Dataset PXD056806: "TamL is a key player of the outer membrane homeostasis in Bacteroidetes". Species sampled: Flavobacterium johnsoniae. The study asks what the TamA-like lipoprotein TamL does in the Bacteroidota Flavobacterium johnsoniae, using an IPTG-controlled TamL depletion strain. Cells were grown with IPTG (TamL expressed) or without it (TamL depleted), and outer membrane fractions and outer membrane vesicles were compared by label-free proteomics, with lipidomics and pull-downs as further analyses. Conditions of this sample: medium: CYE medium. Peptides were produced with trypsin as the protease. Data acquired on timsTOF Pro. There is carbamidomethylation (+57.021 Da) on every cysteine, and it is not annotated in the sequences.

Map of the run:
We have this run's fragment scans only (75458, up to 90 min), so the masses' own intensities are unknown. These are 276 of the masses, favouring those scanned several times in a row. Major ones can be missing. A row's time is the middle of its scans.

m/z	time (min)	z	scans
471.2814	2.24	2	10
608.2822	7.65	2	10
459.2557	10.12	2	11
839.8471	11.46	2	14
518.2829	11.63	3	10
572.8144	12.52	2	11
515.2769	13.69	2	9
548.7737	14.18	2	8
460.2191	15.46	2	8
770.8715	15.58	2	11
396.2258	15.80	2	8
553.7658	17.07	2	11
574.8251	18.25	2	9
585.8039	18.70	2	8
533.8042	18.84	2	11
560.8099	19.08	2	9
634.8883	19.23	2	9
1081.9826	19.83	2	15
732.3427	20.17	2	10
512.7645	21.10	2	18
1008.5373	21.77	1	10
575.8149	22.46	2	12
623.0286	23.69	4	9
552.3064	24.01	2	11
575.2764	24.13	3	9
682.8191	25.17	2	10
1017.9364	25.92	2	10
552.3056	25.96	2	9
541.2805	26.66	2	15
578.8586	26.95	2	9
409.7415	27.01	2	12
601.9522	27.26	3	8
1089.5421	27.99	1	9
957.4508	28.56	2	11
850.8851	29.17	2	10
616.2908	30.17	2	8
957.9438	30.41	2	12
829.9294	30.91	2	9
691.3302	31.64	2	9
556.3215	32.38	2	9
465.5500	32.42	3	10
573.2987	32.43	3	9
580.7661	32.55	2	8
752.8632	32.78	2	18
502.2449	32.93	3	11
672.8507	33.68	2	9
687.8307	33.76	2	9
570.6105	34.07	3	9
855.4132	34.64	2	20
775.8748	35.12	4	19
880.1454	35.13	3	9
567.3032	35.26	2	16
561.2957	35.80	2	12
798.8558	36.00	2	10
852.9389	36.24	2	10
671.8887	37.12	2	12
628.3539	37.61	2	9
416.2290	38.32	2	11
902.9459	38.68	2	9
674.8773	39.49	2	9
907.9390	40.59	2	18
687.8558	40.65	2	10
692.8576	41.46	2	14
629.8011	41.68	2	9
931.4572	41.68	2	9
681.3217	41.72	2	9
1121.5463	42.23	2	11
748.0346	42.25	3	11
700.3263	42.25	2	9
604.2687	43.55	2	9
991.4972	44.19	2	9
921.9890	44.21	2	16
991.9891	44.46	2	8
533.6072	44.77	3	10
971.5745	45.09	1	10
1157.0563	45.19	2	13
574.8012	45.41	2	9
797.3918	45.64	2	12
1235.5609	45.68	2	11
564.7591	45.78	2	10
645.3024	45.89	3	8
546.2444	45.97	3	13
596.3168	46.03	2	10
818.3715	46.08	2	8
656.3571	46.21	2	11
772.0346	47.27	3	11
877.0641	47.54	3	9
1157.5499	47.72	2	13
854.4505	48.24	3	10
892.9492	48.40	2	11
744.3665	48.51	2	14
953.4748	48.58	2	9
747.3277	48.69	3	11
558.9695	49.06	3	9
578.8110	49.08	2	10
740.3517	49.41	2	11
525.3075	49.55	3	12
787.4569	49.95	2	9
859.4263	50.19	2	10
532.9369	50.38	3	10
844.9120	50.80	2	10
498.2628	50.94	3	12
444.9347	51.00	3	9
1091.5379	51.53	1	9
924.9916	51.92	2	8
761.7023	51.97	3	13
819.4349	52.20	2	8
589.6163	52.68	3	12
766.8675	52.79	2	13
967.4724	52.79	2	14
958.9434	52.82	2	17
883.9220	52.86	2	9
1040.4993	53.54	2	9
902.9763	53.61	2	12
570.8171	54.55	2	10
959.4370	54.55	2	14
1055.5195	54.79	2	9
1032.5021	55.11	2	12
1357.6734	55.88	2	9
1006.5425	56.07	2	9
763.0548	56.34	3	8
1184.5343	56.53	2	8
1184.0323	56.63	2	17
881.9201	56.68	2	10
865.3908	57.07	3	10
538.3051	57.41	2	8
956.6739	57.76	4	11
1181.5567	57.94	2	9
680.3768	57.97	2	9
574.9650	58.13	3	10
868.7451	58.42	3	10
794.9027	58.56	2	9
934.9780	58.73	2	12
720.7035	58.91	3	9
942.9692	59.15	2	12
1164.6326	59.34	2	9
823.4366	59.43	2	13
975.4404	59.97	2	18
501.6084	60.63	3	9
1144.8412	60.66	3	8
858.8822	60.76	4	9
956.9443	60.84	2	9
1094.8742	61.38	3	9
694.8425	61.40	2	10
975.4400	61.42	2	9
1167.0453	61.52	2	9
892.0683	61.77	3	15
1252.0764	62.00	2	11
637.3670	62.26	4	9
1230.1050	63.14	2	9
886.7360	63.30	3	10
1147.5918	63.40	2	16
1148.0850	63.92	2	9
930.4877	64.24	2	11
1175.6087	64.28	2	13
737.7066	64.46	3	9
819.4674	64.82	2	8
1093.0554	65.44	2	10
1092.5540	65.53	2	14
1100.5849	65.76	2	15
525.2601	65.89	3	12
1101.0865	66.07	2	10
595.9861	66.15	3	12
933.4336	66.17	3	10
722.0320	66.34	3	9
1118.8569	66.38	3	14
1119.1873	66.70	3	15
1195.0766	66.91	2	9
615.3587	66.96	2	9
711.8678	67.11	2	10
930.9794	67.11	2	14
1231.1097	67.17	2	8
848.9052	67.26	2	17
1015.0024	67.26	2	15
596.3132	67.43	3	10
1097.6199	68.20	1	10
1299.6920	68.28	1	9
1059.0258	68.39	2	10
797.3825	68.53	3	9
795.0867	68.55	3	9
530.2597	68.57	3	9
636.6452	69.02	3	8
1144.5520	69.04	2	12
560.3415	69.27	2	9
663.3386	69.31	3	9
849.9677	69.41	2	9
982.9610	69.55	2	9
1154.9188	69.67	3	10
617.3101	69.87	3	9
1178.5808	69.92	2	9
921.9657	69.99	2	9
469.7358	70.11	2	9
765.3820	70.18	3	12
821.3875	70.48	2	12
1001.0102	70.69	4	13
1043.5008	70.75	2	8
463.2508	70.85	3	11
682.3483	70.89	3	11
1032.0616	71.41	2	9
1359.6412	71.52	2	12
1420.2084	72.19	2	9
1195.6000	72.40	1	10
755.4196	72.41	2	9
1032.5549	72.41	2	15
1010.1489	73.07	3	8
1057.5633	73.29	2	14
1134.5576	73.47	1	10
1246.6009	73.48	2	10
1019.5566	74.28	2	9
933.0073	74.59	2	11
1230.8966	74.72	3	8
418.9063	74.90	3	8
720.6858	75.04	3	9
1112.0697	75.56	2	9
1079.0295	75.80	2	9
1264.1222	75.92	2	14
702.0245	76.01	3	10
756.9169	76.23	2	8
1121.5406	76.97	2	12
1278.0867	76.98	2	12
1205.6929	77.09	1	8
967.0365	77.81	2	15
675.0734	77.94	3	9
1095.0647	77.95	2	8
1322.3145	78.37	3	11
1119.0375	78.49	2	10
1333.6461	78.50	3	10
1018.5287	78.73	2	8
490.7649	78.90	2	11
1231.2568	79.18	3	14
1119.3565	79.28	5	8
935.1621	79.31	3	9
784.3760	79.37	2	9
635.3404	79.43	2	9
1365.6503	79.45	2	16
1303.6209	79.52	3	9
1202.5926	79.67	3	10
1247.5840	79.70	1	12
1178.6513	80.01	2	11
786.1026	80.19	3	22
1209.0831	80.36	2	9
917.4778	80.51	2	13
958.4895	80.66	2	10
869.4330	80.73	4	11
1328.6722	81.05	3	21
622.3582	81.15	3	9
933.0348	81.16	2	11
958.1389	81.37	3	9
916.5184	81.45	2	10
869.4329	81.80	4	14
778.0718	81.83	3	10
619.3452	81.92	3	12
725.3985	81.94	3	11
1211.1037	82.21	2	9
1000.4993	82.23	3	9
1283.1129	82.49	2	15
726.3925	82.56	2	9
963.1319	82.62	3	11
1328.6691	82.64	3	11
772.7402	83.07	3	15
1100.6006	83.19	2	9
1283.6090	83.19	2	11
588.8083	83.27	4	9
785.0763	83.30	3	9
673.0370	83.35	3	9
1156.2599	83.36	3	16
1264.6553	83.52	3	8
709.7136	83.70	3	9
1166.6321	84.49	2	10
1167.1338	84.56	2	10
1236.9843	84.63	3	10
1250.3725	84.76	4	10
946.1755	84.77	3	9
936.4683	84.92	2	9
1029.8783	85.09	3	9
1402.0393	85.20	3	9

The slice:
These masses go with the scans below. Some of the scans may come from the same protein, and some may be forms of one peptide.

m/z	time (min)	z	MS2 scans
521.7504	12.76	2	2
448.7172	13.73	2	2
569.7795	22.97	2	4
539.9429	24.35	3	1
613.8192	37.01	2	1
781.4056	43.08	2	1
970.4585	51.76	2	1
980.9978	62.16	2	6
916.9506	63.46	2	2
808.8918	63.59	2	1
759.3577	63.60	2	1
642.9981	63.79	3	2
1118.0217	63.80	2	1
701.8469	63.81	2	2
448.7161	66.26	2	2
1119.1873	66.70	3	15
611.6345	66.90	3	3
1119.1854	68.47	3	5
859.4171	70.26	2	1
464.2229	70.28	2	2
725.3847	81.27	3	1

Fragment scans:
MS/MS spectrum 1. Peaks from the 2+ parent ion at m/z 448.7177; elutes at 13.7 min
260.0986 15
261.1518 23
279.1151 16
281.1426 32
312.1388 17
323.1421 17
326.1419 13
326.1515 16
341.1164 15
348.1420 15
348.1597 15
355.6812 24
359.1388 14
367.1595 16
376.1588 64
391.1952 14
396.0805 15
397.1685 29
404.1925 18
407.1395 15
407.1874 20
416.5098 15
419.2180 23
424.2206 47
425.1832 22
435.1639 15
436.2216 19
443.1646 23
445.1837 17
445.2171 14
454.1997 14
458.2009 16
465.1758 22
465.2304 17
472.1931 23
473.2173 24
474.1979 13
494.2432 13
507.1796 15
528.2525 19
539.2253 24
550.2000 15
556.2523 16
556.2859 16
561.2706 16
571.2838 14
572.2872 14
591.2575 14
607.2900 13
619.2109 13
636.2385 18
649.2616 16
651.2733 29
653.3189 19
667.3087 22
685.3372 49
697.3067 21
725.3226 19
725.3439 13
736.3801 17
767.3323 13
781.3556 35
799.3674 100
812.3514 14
Candidates:
- PNNFYGGK (98%)
Assigned peaks: 261.1518 y3, 424.2206 y4, 571.2838 y5, 685.3372 y6, 799.3674 y7, 326.1419 b3, 473.2173 b4, 407.1874 y4-NH3, 445.2171 a4, 376.1588 internal NNF, 539.2253 internal NNFY

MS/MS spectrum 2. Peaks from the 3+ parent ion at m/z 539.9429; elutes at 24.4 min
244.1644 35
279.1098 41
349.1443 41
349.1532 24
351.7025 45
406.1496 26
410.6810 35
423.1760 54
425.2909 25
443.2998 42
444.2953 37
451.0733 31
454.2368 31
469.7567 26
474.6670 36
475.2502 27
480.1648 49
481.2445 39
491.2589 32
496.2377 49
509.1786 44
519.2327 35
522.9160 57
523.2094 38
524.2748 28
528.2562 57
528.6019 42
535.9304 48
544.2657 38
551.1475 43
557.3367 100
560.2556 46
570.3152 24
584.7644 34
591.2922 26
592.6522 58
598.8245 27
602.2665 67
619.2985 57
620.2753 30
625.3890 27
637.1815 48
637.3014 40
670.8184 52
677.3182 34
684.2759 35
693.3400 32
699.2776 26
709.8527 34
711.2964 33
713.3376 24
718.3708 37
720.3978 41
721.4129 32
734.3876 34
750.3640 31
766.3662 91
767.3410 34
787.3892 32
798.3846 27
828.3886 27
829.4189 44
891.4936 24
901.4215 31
Candidates:
- GNNHLTFNYNAKPK (90%)
Assigned peaks: 244.1644 y2, 443.2998 y4, 557.3367 y5, 720.3978 y6, 491.2589 y8++, 423.1760 b4, 637.3014 b6, 406.1496 b4-NH3, 519.2327 b5-NH3, 619.2985 b6-H2O, 620.2753 b6-NH3, 766.3662 b7-H2O, 767.3410 b7-NH3

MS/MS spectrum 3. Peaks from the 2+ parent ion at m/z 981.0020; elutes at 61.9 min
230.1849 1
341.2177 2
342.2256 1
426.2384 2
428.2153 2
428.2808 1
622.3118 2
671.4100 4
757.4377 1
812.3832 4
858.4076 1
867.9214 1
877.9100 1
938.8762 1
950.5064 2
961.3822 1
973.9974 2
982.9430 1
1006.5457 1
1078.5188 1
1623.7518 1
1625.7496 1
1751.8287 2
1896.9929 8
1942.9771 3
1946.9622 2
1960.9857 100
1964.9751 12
Candidates:
- KVTVDKFEASAGWFM(ox)TK (60%)
Assigned peaks: 428.2808 b4, 671.4100 b6, 858.4076 y15-H2O++, 1960.9857 parent

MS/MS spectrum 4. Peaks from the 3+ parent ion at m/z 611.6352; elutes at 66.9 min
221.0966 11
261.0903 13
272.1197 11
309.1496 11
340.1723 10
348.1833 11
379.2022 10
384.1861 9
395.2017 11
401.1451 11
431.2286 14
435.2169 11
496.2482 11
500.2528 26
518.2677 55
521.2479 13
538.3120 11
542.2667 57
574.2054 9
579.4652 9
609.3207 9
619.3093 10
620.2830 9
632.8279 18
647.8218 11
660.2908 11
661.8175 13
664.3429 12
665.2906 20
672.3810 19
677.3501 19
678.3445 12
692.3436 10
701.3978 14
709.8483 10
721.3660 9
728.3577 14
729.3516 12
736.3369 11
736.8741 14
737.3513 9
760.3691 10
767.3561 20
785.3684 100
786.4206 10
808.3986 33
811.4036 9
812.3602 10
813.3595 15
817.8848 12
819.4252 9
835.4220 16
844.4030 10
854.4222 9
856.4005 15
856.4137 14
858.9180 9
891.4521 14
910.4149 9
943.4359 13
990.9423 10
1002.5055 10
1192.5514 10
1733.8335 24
Candidates:
- VTVDKFEASAGWFM(ox)TK (98%)
Assigned peaks: 395.2017 y3, 542.2667 y4, 728.3577 y5, 785.3684 y6, 856.4005 y7, 943.4359 y8, 709.8483 y12++, 767.3561 y13++, 1733.8335 y15, 819.4252 b7, 721.3660 y6-CH4SO, 384.1861 y6-H2O++, 672.3810 b6-H2O

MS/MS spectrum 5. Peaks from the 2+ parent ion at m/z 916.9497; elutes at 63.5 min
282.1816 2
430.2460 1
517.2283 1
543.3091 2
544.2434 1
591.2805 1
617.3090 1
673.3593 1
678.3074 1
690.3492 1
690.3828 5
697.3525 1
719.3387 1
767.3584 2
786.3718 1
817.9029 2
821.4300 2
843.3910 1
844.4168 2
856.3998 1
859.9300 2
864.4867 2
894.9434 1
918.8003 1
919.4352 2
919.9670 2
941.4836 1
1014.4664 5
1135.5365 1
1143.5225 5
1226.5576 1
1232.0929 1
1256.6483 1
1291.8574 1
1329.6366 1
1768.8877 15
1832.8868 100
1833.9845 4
Candidates:
- VTVDKFEASAGWFM(ox)TK (90%)
Assigned peaks: 856.3998 y7, 1014.4664 y9, 1143.5225 y10, 767.3584 y13++, 543.3091 b5, 690.3828 b6, 282.1816 b3-H2O, 673.3593 b6-NH3, 1832.8868 parent

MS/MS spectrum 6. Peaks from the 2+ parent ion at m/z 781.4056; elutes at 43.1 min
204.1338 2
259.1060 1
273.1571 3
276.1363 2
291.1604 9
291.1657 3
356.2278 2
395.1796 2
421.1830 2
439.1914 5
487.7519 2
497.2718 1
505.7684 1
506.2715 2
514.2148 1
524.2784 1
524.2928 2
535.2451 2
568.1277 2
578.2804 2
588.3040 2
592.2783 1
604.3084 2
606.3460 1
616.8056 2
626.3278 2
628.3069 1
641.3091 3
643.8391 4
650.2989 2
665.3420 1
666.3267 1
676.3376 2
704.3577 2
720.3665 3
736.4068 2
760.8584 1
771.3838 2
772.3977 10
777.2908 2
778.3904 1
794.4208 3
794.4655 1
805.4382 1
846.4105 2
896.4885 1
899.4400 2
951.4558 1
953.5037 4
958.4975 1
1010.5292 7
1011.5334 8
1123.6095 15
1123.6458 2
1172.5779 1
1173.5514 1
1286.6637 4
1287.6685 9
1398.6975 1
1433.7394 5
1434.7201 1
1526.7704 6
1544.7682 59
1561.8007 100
Candidates:
- QFYLGGKYNTVSGK (99%)
Assigned peaks: 204.1338 y2, 291.1657 y3, 896.4885 y8, 953.5037 y9, 1010.5292 y10, 505.7684 y10++, 1123.6095 y11, 1286.6637 y12, 643.8391 y12++, 1433.7394 y13, 276.1363 b2, 439.1914 b3, 666.3267 b6, 794.4208 b7, 1172.5779 b10, 273.1571 y3-H2O, 588.3040 y6-NH3, 259.1060 b2-NH3, 421.1830 b3-H2O, 535.2451 b4-NH3, 592.2783 b5-NH3, 578.2804 b10-NH3++, 772.3977 parent-H2O++, 1561.8007 parent, 356.2278 internal LGGK, 1011.5334 y10 M+1

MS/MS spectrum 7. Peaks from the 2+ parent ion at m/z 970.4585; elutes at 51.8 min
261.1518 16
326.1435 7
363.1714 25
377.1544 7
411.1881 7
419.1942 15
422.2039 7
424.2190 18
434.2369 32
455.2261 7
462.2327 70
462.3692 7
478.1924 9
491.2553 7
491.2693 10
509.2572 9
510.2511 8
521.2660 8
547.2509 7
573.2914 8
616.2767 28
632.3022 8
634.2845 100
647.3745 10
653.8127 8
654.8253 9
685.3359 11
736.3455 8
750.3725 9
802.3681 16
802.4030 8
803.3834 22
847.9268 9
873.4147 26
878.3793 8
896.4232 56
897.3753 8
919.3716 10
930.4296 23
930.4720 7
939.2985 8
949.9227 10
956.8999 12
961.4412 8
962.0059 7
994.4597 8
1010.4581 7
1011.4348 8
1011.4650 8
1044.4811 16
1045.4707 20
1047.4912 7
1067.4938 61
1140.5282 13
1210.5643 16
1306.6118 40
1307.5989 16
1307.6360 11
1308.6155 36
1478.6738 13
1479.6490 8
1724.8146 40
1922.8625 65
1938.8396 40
Against scan 1, this peptide measures about 1043.48 Da heavier. Shared peaks include scan 1's y3, y4 and y6.
Candidates:
- SQFVGDPAAGNPNNFYGGK (90%)
Assigned peaks: 261.1518 y3, 424.2190 y4, 685.3359 y6, 896.4232 y8, 1010.4581 y9, 1067.4938 y10, 1306.6118 y13, 653.8127 y13++, 1478.6738 y15, 1724.8146 y17, 363.1714 b3, 462.2327 b4, 634.2845 b6, 802.3681 b8, 873.4147 b9, 930.4296 b10, 1044.4811 b11, 616.2767 b6-H2O, 434.2369 a4, 961.4412 parent-H2O++, 326.1435 internal NPN, 419.1942 internal FVGD, 1011.4650 y9 M+1

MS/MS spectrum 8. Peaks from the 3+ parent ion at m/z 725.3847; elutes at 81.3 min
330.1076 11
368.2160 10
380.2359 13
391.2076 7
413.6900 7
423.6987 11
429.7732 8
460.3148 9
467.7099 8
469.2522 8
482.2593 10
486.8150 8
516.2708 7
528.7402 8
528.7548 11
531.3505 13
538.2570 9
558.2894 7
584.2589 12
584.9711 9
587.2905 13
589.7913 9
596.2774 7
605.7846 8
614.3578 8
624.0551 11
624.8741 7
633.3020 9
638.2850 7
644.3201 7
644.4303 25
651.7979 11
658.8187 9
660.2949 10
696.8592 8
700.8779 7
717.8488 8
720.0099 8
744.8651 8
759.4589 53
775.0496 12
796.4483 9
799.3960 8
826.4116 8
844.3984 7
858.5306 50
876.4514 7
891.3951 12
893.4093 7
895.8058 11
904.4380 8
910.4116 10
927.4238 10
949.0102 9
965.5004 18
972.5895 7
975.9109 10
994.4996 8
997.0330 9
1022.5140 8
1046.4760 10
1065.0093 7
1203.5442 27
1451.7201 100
Candidates:
- EFISHDPTFELVDLATVLK (90%)
Assigned peaks: 460.3148 y4, 531.3505 y5, 644.4303 y6, 759.4589 y7, 380.2359 y7++, 858.5306 y8, 429.7732 y8++, 413.6900 b7++, 927.4238 b8, 1203.5442 b10, 658.8187 b11++, 596.2774 b5-H2O, 528.7402 b9-H2O++

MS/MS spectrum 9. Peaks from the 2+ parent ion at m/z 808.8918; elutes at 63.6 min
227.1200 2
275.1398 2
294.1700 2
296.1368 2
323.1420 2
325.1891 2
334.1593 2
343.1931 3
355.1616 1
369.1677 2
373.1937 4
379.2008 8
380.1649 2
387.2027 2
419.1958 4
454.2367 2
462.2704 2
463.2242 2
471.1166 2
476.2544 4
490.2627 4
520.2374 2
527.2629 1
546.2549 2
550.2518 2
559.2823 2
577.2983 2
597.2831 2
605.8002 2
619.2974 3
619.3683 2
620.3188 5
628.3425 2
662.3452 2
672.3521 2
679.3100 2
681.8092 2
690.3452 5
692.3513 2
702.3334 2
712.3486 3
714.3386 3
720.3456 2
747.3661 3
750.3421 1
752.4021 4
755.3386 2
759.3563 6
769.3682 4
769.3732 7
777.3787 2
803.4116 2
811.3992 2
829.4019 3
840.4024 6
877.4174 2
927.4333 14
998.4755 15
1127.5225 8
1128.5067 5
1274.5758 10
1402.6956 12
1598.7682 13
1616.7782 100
Candidates:
- VDKFEASAGWFMTK (99%)
Assigned peaks: 379.2008 y3, 712.3486 y5, 769.3682 y6, 840.4024 y7, 927.4333 y8, 998.4755 y9, 1127.5225 y10, 1274.5758 y11, 1402.6956 y12, 759.3563 y13++, 343.1931 b3, 490.2627 b4, 619.2974 b5, 690.3452 b6, 777.3787 b7, 546.2549 b10++, 750.3421 y13-H2O++, 325.1891 b3-H2O, 462.2704 a4, 662.3452 a6, 1616.7782 parent, 380.1649 internal FMT, 520.2374 internal DKFE

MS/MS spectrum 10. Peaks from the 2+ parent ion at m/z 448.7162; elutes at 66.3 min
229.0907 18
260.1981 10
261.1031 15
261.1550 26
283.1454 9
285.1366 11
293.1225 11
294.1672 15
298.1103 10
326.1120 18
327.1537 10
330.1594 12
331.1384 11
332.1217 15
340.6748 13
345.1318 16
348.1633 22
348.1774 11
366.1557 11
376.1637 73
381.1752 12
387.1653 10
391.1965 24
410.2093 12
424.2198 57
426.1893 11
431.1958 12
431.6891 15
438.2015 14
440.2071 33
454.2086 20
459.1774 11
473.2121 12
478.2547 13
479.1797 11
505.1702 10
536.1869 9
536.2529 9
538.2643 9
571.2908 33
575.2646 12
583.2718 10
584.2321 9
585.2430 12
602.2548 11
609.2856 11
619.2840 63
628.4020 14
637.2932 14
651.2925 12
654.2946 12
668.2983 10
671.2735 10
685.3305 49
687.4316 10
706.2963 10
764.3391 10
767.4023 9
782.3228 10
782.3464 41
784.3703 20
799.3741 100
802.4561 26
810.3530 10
The same precursor as scan 1, but 53 min later. Shared peaks include scan 1's b4, y3, y4, y5, y6 and y7.
Candidates:
- PNNFYGGK (99%)
Assigned peaks: 261.1550 y3, 424.2198 y4, 571.2908 y5, 685.3305 y6, 799.3741 y7, 473.2121 b4, 668.2983 y6-NH3, 782.3464 y7-NH3, 440.2071 parent-NH3++, 376.1637 internal NNF

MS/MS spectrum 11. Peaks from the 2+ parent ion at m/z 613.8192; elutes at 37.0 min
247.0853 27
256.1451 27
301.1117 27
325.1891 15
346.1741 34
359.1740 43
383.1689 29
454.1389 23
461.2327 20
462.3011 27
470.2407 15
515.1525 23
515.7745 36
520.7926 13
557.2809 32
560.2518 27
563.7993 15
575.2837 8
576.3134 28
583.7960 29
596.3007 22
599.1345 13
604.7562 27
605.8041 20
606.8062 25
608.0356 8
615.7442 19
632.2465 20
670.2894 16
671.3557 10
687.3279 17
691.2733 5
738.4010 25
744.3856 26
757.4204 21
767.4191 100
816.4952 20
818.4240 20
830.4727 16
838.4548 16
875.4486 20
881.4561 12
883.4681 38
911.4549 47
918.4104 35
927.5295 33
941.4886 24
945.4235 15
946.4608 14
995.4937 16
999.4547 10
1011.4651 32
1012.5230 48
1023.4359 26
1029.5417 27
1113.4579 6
Candidates:
- TPFNPLSSAHR (90%)
Assigned peaks: 470.2407 y4, 767.4191 y7, 881.4561 y8, 346.1741 b3, 557.2809 b5

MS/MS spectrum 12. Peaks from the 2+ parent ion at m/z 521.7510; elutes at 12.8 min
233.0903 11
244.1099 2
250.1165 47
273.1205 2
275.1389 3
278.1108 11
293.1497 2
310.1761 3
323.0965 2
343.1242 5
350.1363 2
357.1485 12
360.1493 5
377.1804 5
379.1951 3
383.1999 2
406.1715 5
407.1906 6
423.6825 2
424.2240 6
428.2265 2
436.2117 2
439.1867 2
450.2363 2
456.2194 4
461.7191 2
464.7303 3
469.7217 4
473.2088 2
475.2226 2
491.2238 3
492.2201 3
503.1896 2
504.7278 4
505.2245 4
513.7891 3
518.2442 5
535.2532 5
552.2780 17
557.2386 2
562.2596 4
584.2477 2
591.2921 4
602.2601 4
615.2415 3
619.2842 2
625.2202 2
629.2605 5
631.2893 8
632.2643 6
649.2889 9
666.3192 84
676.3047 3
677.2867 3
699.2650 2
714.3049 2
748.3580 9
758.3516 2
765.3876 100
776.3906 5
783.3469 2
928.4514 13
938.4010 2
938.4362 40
Candidates:
- NYVNQNYK (99%)
Assigned peaks: 310.1761 y2, 424.2240 y3, 552.2780 y4, 666.3192 y5, 765.3876 y6, 383.1999 y6++, 928.4514 y7, 464.7303 y7++, 278.1108 b2, 377.1804 b3, 491.2238 b4, 619.2842 b5, 293.1497 y2-NH3, 407.1906 y3-NH3, 535.2532 y4-NH3, 649.2889 y5-NH3, 748.3580 y6-NH3, 456.2194 y7-NH3++, 473.2088 b4-H2O, 602.2601 b5-NH3, 250.1165 a2, 591.2921 a5, 357.1485 internal NQN, 406.1715 internal QNY

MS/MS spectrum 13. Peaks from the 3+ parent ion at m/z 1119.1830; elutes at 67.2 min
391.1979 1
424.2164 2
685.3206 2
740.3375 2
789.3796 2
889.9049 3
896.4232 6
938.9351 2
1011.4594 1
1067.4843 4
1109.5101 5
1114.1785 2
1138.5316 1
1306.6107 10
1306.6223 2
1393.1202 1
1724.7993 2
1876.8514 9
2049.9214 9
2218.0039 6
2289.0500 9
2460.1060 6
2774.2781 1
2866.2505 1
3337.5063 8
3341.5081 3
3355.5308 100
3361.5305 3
Candidates:
- LNYVNQNYKDYSQ(deam)FVGDPAAGNPNNFYGGK (35%)
- LNYVN(deam)QNYKDYSQFVGDPAAGNPNNFYGGK (20%)
- LNYVNQN(deam)YKDYSQFVGDPAAGNPNNFYGGK (15%)
- LNYVNQ(deam)NYKDYSQFVGDPAAGNPNNFYGGK (10%)
Assigned peaks for the leading candidate: 424.2164 y4, 685.3206 y6, 896.4232 y8, 1067.4843 y10, 1138.5316 y11, 1306.6223 y13, 789.3796 y16++, 1724.7993 y17, 2866.2505 y26, 391.1979 b3, 889.9049 b14++, 2049.9214 b17, 2218.0039 b19, 1109.5101 b19++, 2289.0500 b20, 2460.1060 b22, 1393.1202 b25++, 3355.5308 parent

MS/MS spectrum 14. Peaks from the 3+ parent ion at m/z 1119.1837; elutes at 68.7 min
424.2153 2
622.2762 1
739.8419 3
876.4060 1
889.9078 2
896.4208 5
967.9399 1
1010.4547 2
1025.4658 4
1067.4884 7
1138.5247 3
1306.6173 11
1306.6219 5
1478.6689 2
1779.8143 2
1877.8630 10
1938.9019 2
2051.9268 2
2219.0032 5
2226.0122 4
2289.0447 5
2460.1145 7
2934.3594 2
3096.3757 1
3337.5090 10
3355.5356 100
Candidates:
- LN(deam)YVNQNYKDYSQFVGDPAAGNPNNFYGGK (20%)
- LNYVNQN(deam)YKDYSQFVGDPAAGNPNNFYGGK (20%)
- LNYVN(deam)QNYKDYSQFVGDPAAGNPNNFYGGK (20%)
- LNYVNQ(deam)NYKDYSQFVGDPAAGNPNNFYGGK (10%)
Assigned peaks for the leading candidate: 424.2153 y4, 896.4208 y8, 1067.4884 y10, 1138.5247 y11, 1306.6173 y13, 1478.6689 y15, 739.8419 y15++, 1010.4547 b8, 889.9078 b14++, 1877.8630 b15, 967.9399 b16++, 1025.4658 b17++, 2289.0447 b20, 2460.1145 b22, 3355.5356 parent

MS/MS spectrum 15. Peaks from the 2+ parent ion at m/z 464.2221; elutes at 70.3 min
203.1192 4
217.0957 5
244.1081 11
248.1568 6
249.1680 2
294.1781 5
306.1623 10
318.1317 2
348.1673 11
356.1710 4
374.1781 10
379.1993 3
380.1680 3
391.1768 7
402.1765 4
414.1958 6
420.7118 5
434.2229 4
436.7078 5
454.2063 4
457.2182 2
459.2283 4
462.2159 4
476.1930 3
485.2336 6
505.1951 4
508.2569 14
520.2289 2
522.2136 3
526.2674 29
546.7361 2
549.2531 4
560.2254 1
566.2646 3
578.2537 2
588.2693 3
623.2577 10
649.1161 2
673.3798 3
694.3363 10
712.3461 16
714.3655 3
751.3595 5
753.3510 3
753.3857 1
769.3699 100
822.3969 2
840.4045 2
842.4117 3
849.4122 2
Relative to scan 9, the neutral mass is about 689.34 Da lighter. Shared peaks include scan 9's y3, y5, y6 and y7.
Candidates:
- SAGWFMTK (99%)
Assigned peaks: 248.1568 y2, 379.1993 y3, 526.2674 y4, 712.3461 y5, 769.3699 y6, 840.4045 y7, 402.1765 b4, 508.2569 y4-H2O, 694.3363 y5-H2O, 348.1673 y5-NH3++, 751.3595 y6-H2O, 822.3969 y7-H2O, 374.1781 a4, 244.1081 internal GW, 391.1768 internal GWF, 522.2136 internal GWFM

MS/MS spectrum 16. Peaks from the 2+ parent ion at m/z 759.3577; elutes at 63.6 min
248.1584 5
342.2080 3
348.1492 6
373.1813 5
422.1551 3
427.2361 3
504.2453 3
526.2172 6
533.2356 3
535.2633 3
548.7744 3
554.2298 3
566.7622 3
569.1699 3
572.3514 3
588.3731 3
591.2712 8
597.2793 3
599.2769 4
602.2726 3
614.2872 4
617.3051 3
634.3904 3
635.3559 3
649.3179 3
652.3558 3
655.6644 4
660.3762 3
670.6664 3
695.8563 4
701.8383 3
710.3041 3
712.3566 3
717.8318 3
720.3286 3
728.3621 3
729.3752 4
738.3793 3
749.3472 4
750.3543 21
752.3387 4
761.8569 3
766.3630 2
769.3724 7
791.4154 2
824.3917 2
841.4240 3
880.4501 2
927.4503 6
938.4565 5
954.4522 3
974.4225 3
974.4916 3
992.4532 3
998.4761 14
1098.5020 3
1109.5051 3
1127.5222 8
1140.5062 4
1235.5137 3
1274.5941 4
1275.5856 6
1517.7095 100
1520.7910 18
Relative to scan 9, the neutral mass is about 99.07 Da lighter. Shared peaks include scan 9's y5, y6, y8, y9, y10 and y11. Moved by the same mass: scan 9's b6 to 591.2712 (b5 here).
Candidates:
- DKFEASAGWFMTK (99%)
Assigned peaks: 248.1584 y2, 712.3566 y5, 769.3724 y6, 927.4503 y8, 998.4761 y9, 1127.5222 y10, 1274.5941 y11, 701.8383 y12++, 591.2712 b5, 749.3472 b7, 992.4532 b9, 752.3387 y6-NH3, 1109.5051 y10-H2O, 373.1813 b3-H2O, 974.4225 b9-H2O, 750.3543 parent-H2O++, 1517.7095 parent

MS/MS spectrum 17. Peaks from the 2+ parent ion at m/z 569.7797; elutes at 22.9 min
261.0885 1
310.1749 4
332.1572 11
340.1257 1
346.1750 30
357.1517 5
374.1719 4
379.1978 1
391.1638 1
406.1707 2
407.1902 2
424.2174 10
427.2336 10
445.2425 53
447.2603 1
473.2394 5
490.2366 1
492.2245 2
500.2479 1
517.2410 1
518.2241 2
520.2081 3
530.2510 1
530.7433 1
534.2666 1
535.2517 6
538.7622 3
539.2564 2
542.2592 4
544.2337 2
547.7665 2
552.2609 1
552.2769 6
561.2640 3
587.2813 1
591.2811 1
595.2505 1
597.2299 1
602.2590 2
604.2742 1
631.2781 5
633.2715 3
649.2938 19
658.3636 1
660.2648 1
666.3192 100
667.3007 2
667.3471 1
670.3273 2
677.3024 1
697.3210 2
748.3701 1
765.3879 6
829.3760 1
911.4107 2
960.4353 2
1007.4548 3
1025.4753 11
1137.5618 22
Relative to scan 12, the neutral mass is about 96.06 Da heavier. The peaks in common include that scan's y2, y3, y4, y5 and y6. Moved by the same mass: scan 12's b2 to 374.1719 (b3 here), b3 to 473.2394 (b4 here), b4 to 587.2813 (b5 here).
Candidates:
- LN(-nh3)YVNQNYK (70%)
Assigned peaks: 310.1749 y2, 424.2174 y3, 552.2769 y4, 666.3192 y5, 765.3879 y6, 1025.4753 y8, 374.1719 b3, 473.2394 b4, 587.2813 b5, 829.3760 b7, 407.1902 y3-NH3, 534.2666 y4-H2O, 535.2517 y4-NH3, 649.2938 y5-NH3, 748.3701 y6-NH3, 697.3210 b6-H2O, 346.1750 a3, 445.2425 a4, 561.2640 parent-NH3++, 261.0885 internal N(-nh3)Y, 357.1517 internal NQN, 406.1707 internal QNY

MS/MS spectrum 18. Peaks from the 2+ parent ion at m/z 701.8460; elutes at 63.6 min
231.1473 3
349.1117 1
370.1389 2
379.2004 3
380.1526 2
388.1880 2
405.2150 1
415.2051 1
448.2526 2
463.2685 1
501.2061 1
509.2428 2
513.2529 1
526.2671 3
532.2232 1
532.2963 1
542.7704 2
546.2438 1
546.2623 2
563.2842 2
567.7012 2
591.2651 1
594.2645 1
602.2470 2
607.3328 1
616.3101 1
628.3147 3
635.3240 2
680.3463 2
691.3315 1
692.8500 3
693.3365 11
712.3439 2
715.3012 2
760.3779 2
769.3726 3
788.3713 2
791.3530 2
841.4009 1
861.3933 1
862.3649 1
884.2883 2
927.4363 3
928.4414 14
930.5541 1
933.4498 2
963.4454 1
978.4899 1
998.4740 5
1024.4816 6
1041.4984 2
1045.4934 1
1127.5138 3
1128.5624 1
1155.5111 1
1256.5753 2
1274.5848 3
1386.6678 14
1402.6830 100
Against scan 16, the neutral mass is about 115.02 Da lighter. The peaks in common include that scan's y5, y6, y8, y9, y10 and y11.
Candidates:
- KFEASAGWFMTK (99%)
Assigned peaks: 379.2004 y3, 526.2671 y4, 712.3439 y5, 769.3726 y6, 927.4363 y8, 998.4740 y9, 1127.5138 y10, 1274.5848 y11, 405.2150 b3, 563.2842 b5, 691.3315 b7, 1024.4816 b9, 1155.5111 b10, 1256.5753 b11, 509.2428 y4-NH3, 388.1880 b3-NH3, 546.2623 b5-NH3, 616.3101 b6-H2O, 692.8500 parent-H2O++, 693.3365 parent-NH3++, 1402.6830 parent

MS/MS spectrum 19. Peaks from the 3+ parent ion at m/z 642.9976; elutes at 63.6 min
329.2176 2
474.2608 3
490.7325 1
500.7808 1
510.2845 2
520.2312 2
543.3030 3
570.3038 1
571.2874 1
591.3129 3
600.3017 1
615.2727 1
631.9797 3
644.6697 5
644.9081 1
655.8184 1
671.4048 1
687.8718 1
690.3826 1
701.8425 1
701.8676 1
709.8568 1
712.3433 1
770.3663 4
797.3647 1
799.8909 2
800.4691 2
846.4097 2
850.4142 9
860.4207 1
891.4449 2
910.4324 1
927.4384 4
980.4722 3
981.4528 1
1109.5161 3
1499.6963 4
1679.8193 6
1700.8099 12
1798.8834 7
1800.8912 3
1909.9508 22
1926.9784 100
Candidates:
- KVTVDKFE(-h2o)ASAGWFMTK (20%)
- KVTVDKFEAS(-h2o)AGWFMTK (15%)
Assigned peaks for the leading candidate: 712.3433 y5, 927.4384 y8, 1109.5161 y10, 1499.6963 y13, 799.8909 y14++, 850.4142 y15++, 1798.8834 y16, 600.3017 y16+++, 329.2176 b3, 543.3030 b5, 671.4048 b6, 500.7808 b9++, 1679.8193 b15, 980.4722 y9-H2O, 981.4528 y9-NH3, 490.7325 y9-H2O++, 891.4449 y16-NH3++, 800.4691 b7-H2O, 571.2874 b11-NH3++, 1926.9784 parent

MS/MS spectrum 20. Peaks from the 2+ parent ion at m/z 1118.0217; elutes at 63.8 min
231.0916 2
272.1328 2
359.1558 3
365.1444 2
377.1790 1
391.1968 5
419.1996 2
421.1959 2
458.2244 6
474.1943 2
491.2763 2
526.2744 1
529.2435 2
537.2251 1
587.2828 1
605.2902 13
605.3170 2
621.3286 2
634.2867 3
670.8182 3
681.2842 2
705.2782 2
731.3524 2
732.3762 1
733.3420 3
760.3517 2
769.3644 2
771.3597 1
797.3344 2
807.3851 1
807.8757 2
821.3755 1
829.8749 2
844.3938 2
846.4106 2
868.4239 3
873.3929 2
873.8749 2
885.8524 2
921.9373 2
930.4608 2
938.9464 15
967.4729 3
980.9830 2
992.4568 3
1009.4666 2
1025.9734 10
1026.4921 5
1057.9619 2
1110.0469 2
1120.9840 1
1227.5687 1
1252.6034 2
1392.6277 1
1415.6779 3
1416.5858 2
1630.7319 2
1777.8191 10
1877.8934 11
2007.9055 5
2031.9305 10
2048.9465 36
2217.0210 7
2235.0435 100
Candidates:
- LNYVNQNYKDYSQFVGDPA (99%)
Assigned peaks: 359.1558 y4, 458.2244 y5, 605.2902 y6, 733.3420 y7, 873.3929 y15++, 2007.9055 y17, 391.1968 b3, 732.3762 b6, 846.4106 b7, 1009.4666 b8, 1252.6034 b10, 1415.6779 b11, 1630.7319 b13, 1777.8191 b14, 938.9464 b15++, 967.4729 b16++, 2048.9465 b17, 587.2828 b5-NH3, 992.4568 b8-NH3, 2031.9305 b17-NH3, 2235.0435 parent, 377.1790 internal NYV

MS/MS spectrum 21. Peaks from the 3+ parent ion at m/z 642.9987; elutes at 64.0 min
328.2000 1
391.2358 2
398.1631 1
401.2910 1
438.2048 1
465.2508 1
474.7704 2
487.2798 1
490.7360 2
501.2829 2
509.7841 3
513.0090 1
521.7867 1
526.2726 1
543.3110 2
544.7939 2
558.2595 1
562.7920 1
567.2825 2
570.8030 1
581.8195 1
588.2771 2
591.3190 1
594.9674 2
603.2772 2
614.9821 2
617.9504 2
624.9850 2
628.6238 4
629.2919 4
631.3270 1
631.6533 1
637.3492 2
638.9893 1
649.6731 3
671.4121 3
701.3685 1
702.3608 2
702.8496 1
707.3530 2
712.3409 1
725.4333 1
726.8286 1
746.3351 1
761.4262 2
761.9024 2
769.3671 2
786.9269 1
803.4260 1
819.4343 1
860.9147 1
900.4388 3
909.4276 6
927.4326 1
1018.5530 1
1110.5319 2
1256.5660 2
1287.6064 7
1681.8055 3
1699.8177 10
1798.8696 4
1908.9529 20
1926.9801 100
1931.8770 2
Relative to scan 9, this peptide measures about 310.21 Da heavier. The peaks in common include that scan's y5 and y6. Moved by the same mass, divided by the ion's charge: that scan's b10++ to 701.3685 (b13++ here).
Candidates:
- KVTVDKFEAS(-h2o)AGWFMTK (85%)
Assigned peaks: 526.2726 y4, 712.3409 y5, 769.3671 y6, 909.4276 y8, 490.7360 y9++, 1256.5660 y11, 1699.8177 y15, 1798.8696 y16, 543.3110 b5, 671.4121 b6, 1018.5530 b9, 509.7841 b9++, 701.3685 b13++, 1681.8055 y15-H2O, 465.2508 b8-H2O++, 570.8030 b11-H2O++, 1926.9801 parent

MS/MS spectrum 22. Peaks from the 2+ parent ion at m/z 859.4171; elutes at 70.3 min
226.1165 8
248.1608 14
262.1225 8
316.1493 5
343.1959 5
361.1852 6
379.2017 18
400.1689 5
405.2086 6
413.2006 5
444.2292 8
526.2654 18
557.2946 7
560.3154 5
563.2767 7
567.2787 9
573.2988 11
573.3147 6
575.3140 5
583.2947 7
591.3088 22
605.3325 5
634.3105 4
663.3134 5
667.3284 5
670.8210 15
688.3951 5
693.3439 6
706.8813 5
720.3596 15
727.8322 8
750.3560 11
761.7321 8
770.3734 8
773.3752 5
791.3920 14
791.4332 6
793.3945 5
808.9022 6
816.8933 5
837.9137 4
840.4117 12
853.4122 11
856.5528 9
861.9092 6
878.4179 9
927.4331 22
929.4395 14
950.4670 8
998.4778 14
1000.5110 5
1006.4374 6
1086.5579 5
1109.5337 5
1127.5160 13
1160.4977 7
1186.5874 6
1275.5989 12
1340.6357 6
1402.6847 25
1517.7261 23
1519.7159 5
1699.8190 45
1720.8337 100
Compared with scan 9, this peptide measures about 101.05 Da heavier. Recurring here: that scan's y3, y7, y8, y9, y10 and y12. Moved by the same mass: scan 9's b4 to 591.3088 (b5 here), b5 to 720.3596 (b6 here), b6 to 791.3920 (b7 here), b7 to 878.4179 (b8 here).
Candidates:
- TVDKFEASAGWFMTK (99%)
Assigned peaks: 248.1608 y2, 379.2017 y3, 526.2654 y4, 840.4117 y7, 927.4331 y8, 998.4778 y9, 1127.5160 y10, 1402.6847 y12, 1517.7261 y13, 808.9022 y14++, 316.1493 b3, 591.3088 b5, 720.3596 b6, 791.3920 b7, 878.4179 b8, 361.1852 y3-H2O, 693.3439 y12-NH3++, 750.3560 y13-H2O++, 573.2988 b5-H2O, 773.3752 b7-H2O, 343.1959 internal VDK

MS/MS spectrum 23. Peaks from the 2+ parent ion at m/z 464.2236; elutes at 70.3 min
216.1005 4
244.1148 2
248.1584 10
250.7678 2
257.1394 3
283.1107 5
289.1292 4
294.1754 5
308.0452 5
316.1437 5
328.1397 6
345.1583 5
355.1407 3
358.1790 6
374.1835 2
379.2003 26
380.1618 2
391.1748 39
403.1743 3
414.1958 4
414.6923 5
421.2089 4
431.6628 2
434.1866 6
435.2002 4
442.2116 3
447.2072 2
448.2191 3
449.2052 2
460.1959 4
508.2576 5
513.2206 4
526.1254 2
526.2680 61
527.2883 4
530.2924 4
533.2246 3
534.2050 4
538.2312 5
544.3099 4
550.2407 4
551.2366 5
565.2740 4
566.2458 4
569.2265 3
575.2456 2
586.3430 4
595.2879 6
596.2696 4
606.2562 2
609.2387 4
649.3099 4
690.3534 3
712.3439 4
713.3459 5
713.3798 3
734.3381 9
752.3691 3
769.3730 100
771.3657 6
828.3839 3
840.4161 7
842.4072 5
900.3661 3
The same precursor as scan 15 and at about the same time. The peaks in common include scan 15's y2, y3, y4, y5, y6 and y7.
Candidates:
- SAGWFMTK (99%)
Assigned peaks: 248.1584 y2, 379.2003 y3, 526.2680 y4, 712.3439 y5, 769.3730 y6, 840.4161 y7, 216.1005 b3, 508.2576 y4-H2O, 380.1618 internal FMT, 391.1748 internal GWF, 566.2458 internal WFMT

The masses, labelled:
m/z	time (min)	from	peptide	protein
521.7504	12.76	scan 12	NYVNQNYK	Porin (A5FJ03)
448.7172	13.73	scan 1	PNNFYGGK	Porin (A5FJ03)
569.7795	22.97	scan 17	LN(-nh3)YVNQNYK (uncertain)	Porin (A5FJ03), if the peptide is right
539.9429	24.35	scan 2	GNNHLTFNYNAKPK	Aminopeptidase N (A5FFR3)
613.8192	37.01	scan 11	TPFNPLSSAHR	Sugar hydrolase (A0A1J7C5G6)
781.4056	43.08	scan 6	QFYLGGKYNTVSGK	Porin (A5FJ03)
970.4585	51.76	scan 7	SQFVGDPAAGNPNNFYGGK	Porin (A5FJ03)
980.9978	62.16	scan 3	KVTVDKFEASAGWFM(ox)TK (uncertain)	Porin (A5FJ03), if the peptide is right
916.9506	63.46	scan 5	VTVDKFEASAGWFM(ox)TK	Porin (A5FJ03)
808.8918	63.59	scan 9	VDKFEASAGWFMTK	Porin (A5FJ03)
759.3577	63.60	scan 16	DKFEASAGWFMTK	Porin (A5FJ03)
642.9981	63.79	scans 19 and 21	KVTVDKFEAS(-h2o)AGWFMTK	Porin (A5FJ03)
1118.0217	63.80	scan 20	LNYVNQNYKDYSQFVGDPA	Porin (A5FJ03)
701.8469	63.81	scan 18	KFEASAGWFMTK	Porin (A5FJ03)
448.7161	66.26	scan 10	PNNFYGGK	Porin (A5FJ03)
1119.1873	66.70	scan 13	LNYVNQNYKDYSQ(deam)FVGDPAAGNPNNFYGGK (site uncertain)	Porin (A5FJ03)
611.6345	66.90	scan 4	VTVDKFEASAGWFM(ox)TK	Porin (A5FJ03)
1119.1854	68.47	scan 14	LN(deam)YVNQNYKDYSQFVGDPAAGNPNNFYGGK (only a guess)	Porin (A5FJ03), if the peptide is right
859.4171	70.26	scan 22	TVDKFEASAGWFMTK	Porin (A5FJ03)
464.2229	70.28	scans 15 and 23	SAGWFMTK	Porin (A5FJ03)
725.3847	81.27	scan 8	EFISHDPTFELVDLATVLK	TraB/GumN family protein (A0A1M5PXR3)

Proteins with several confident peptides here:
- Scans 1, 4, 5, 6, 7, 9, 10, 12, 13, 15, 16, 18, 20, 21, 22 and 23: 13 peptides of Porin (Fjoh_1779, A5FJ03). These scans cover residues 399-412, 420-436 and 442-471 of its 483 residues. Scans 3, 14, 17 and 19 may belong here too.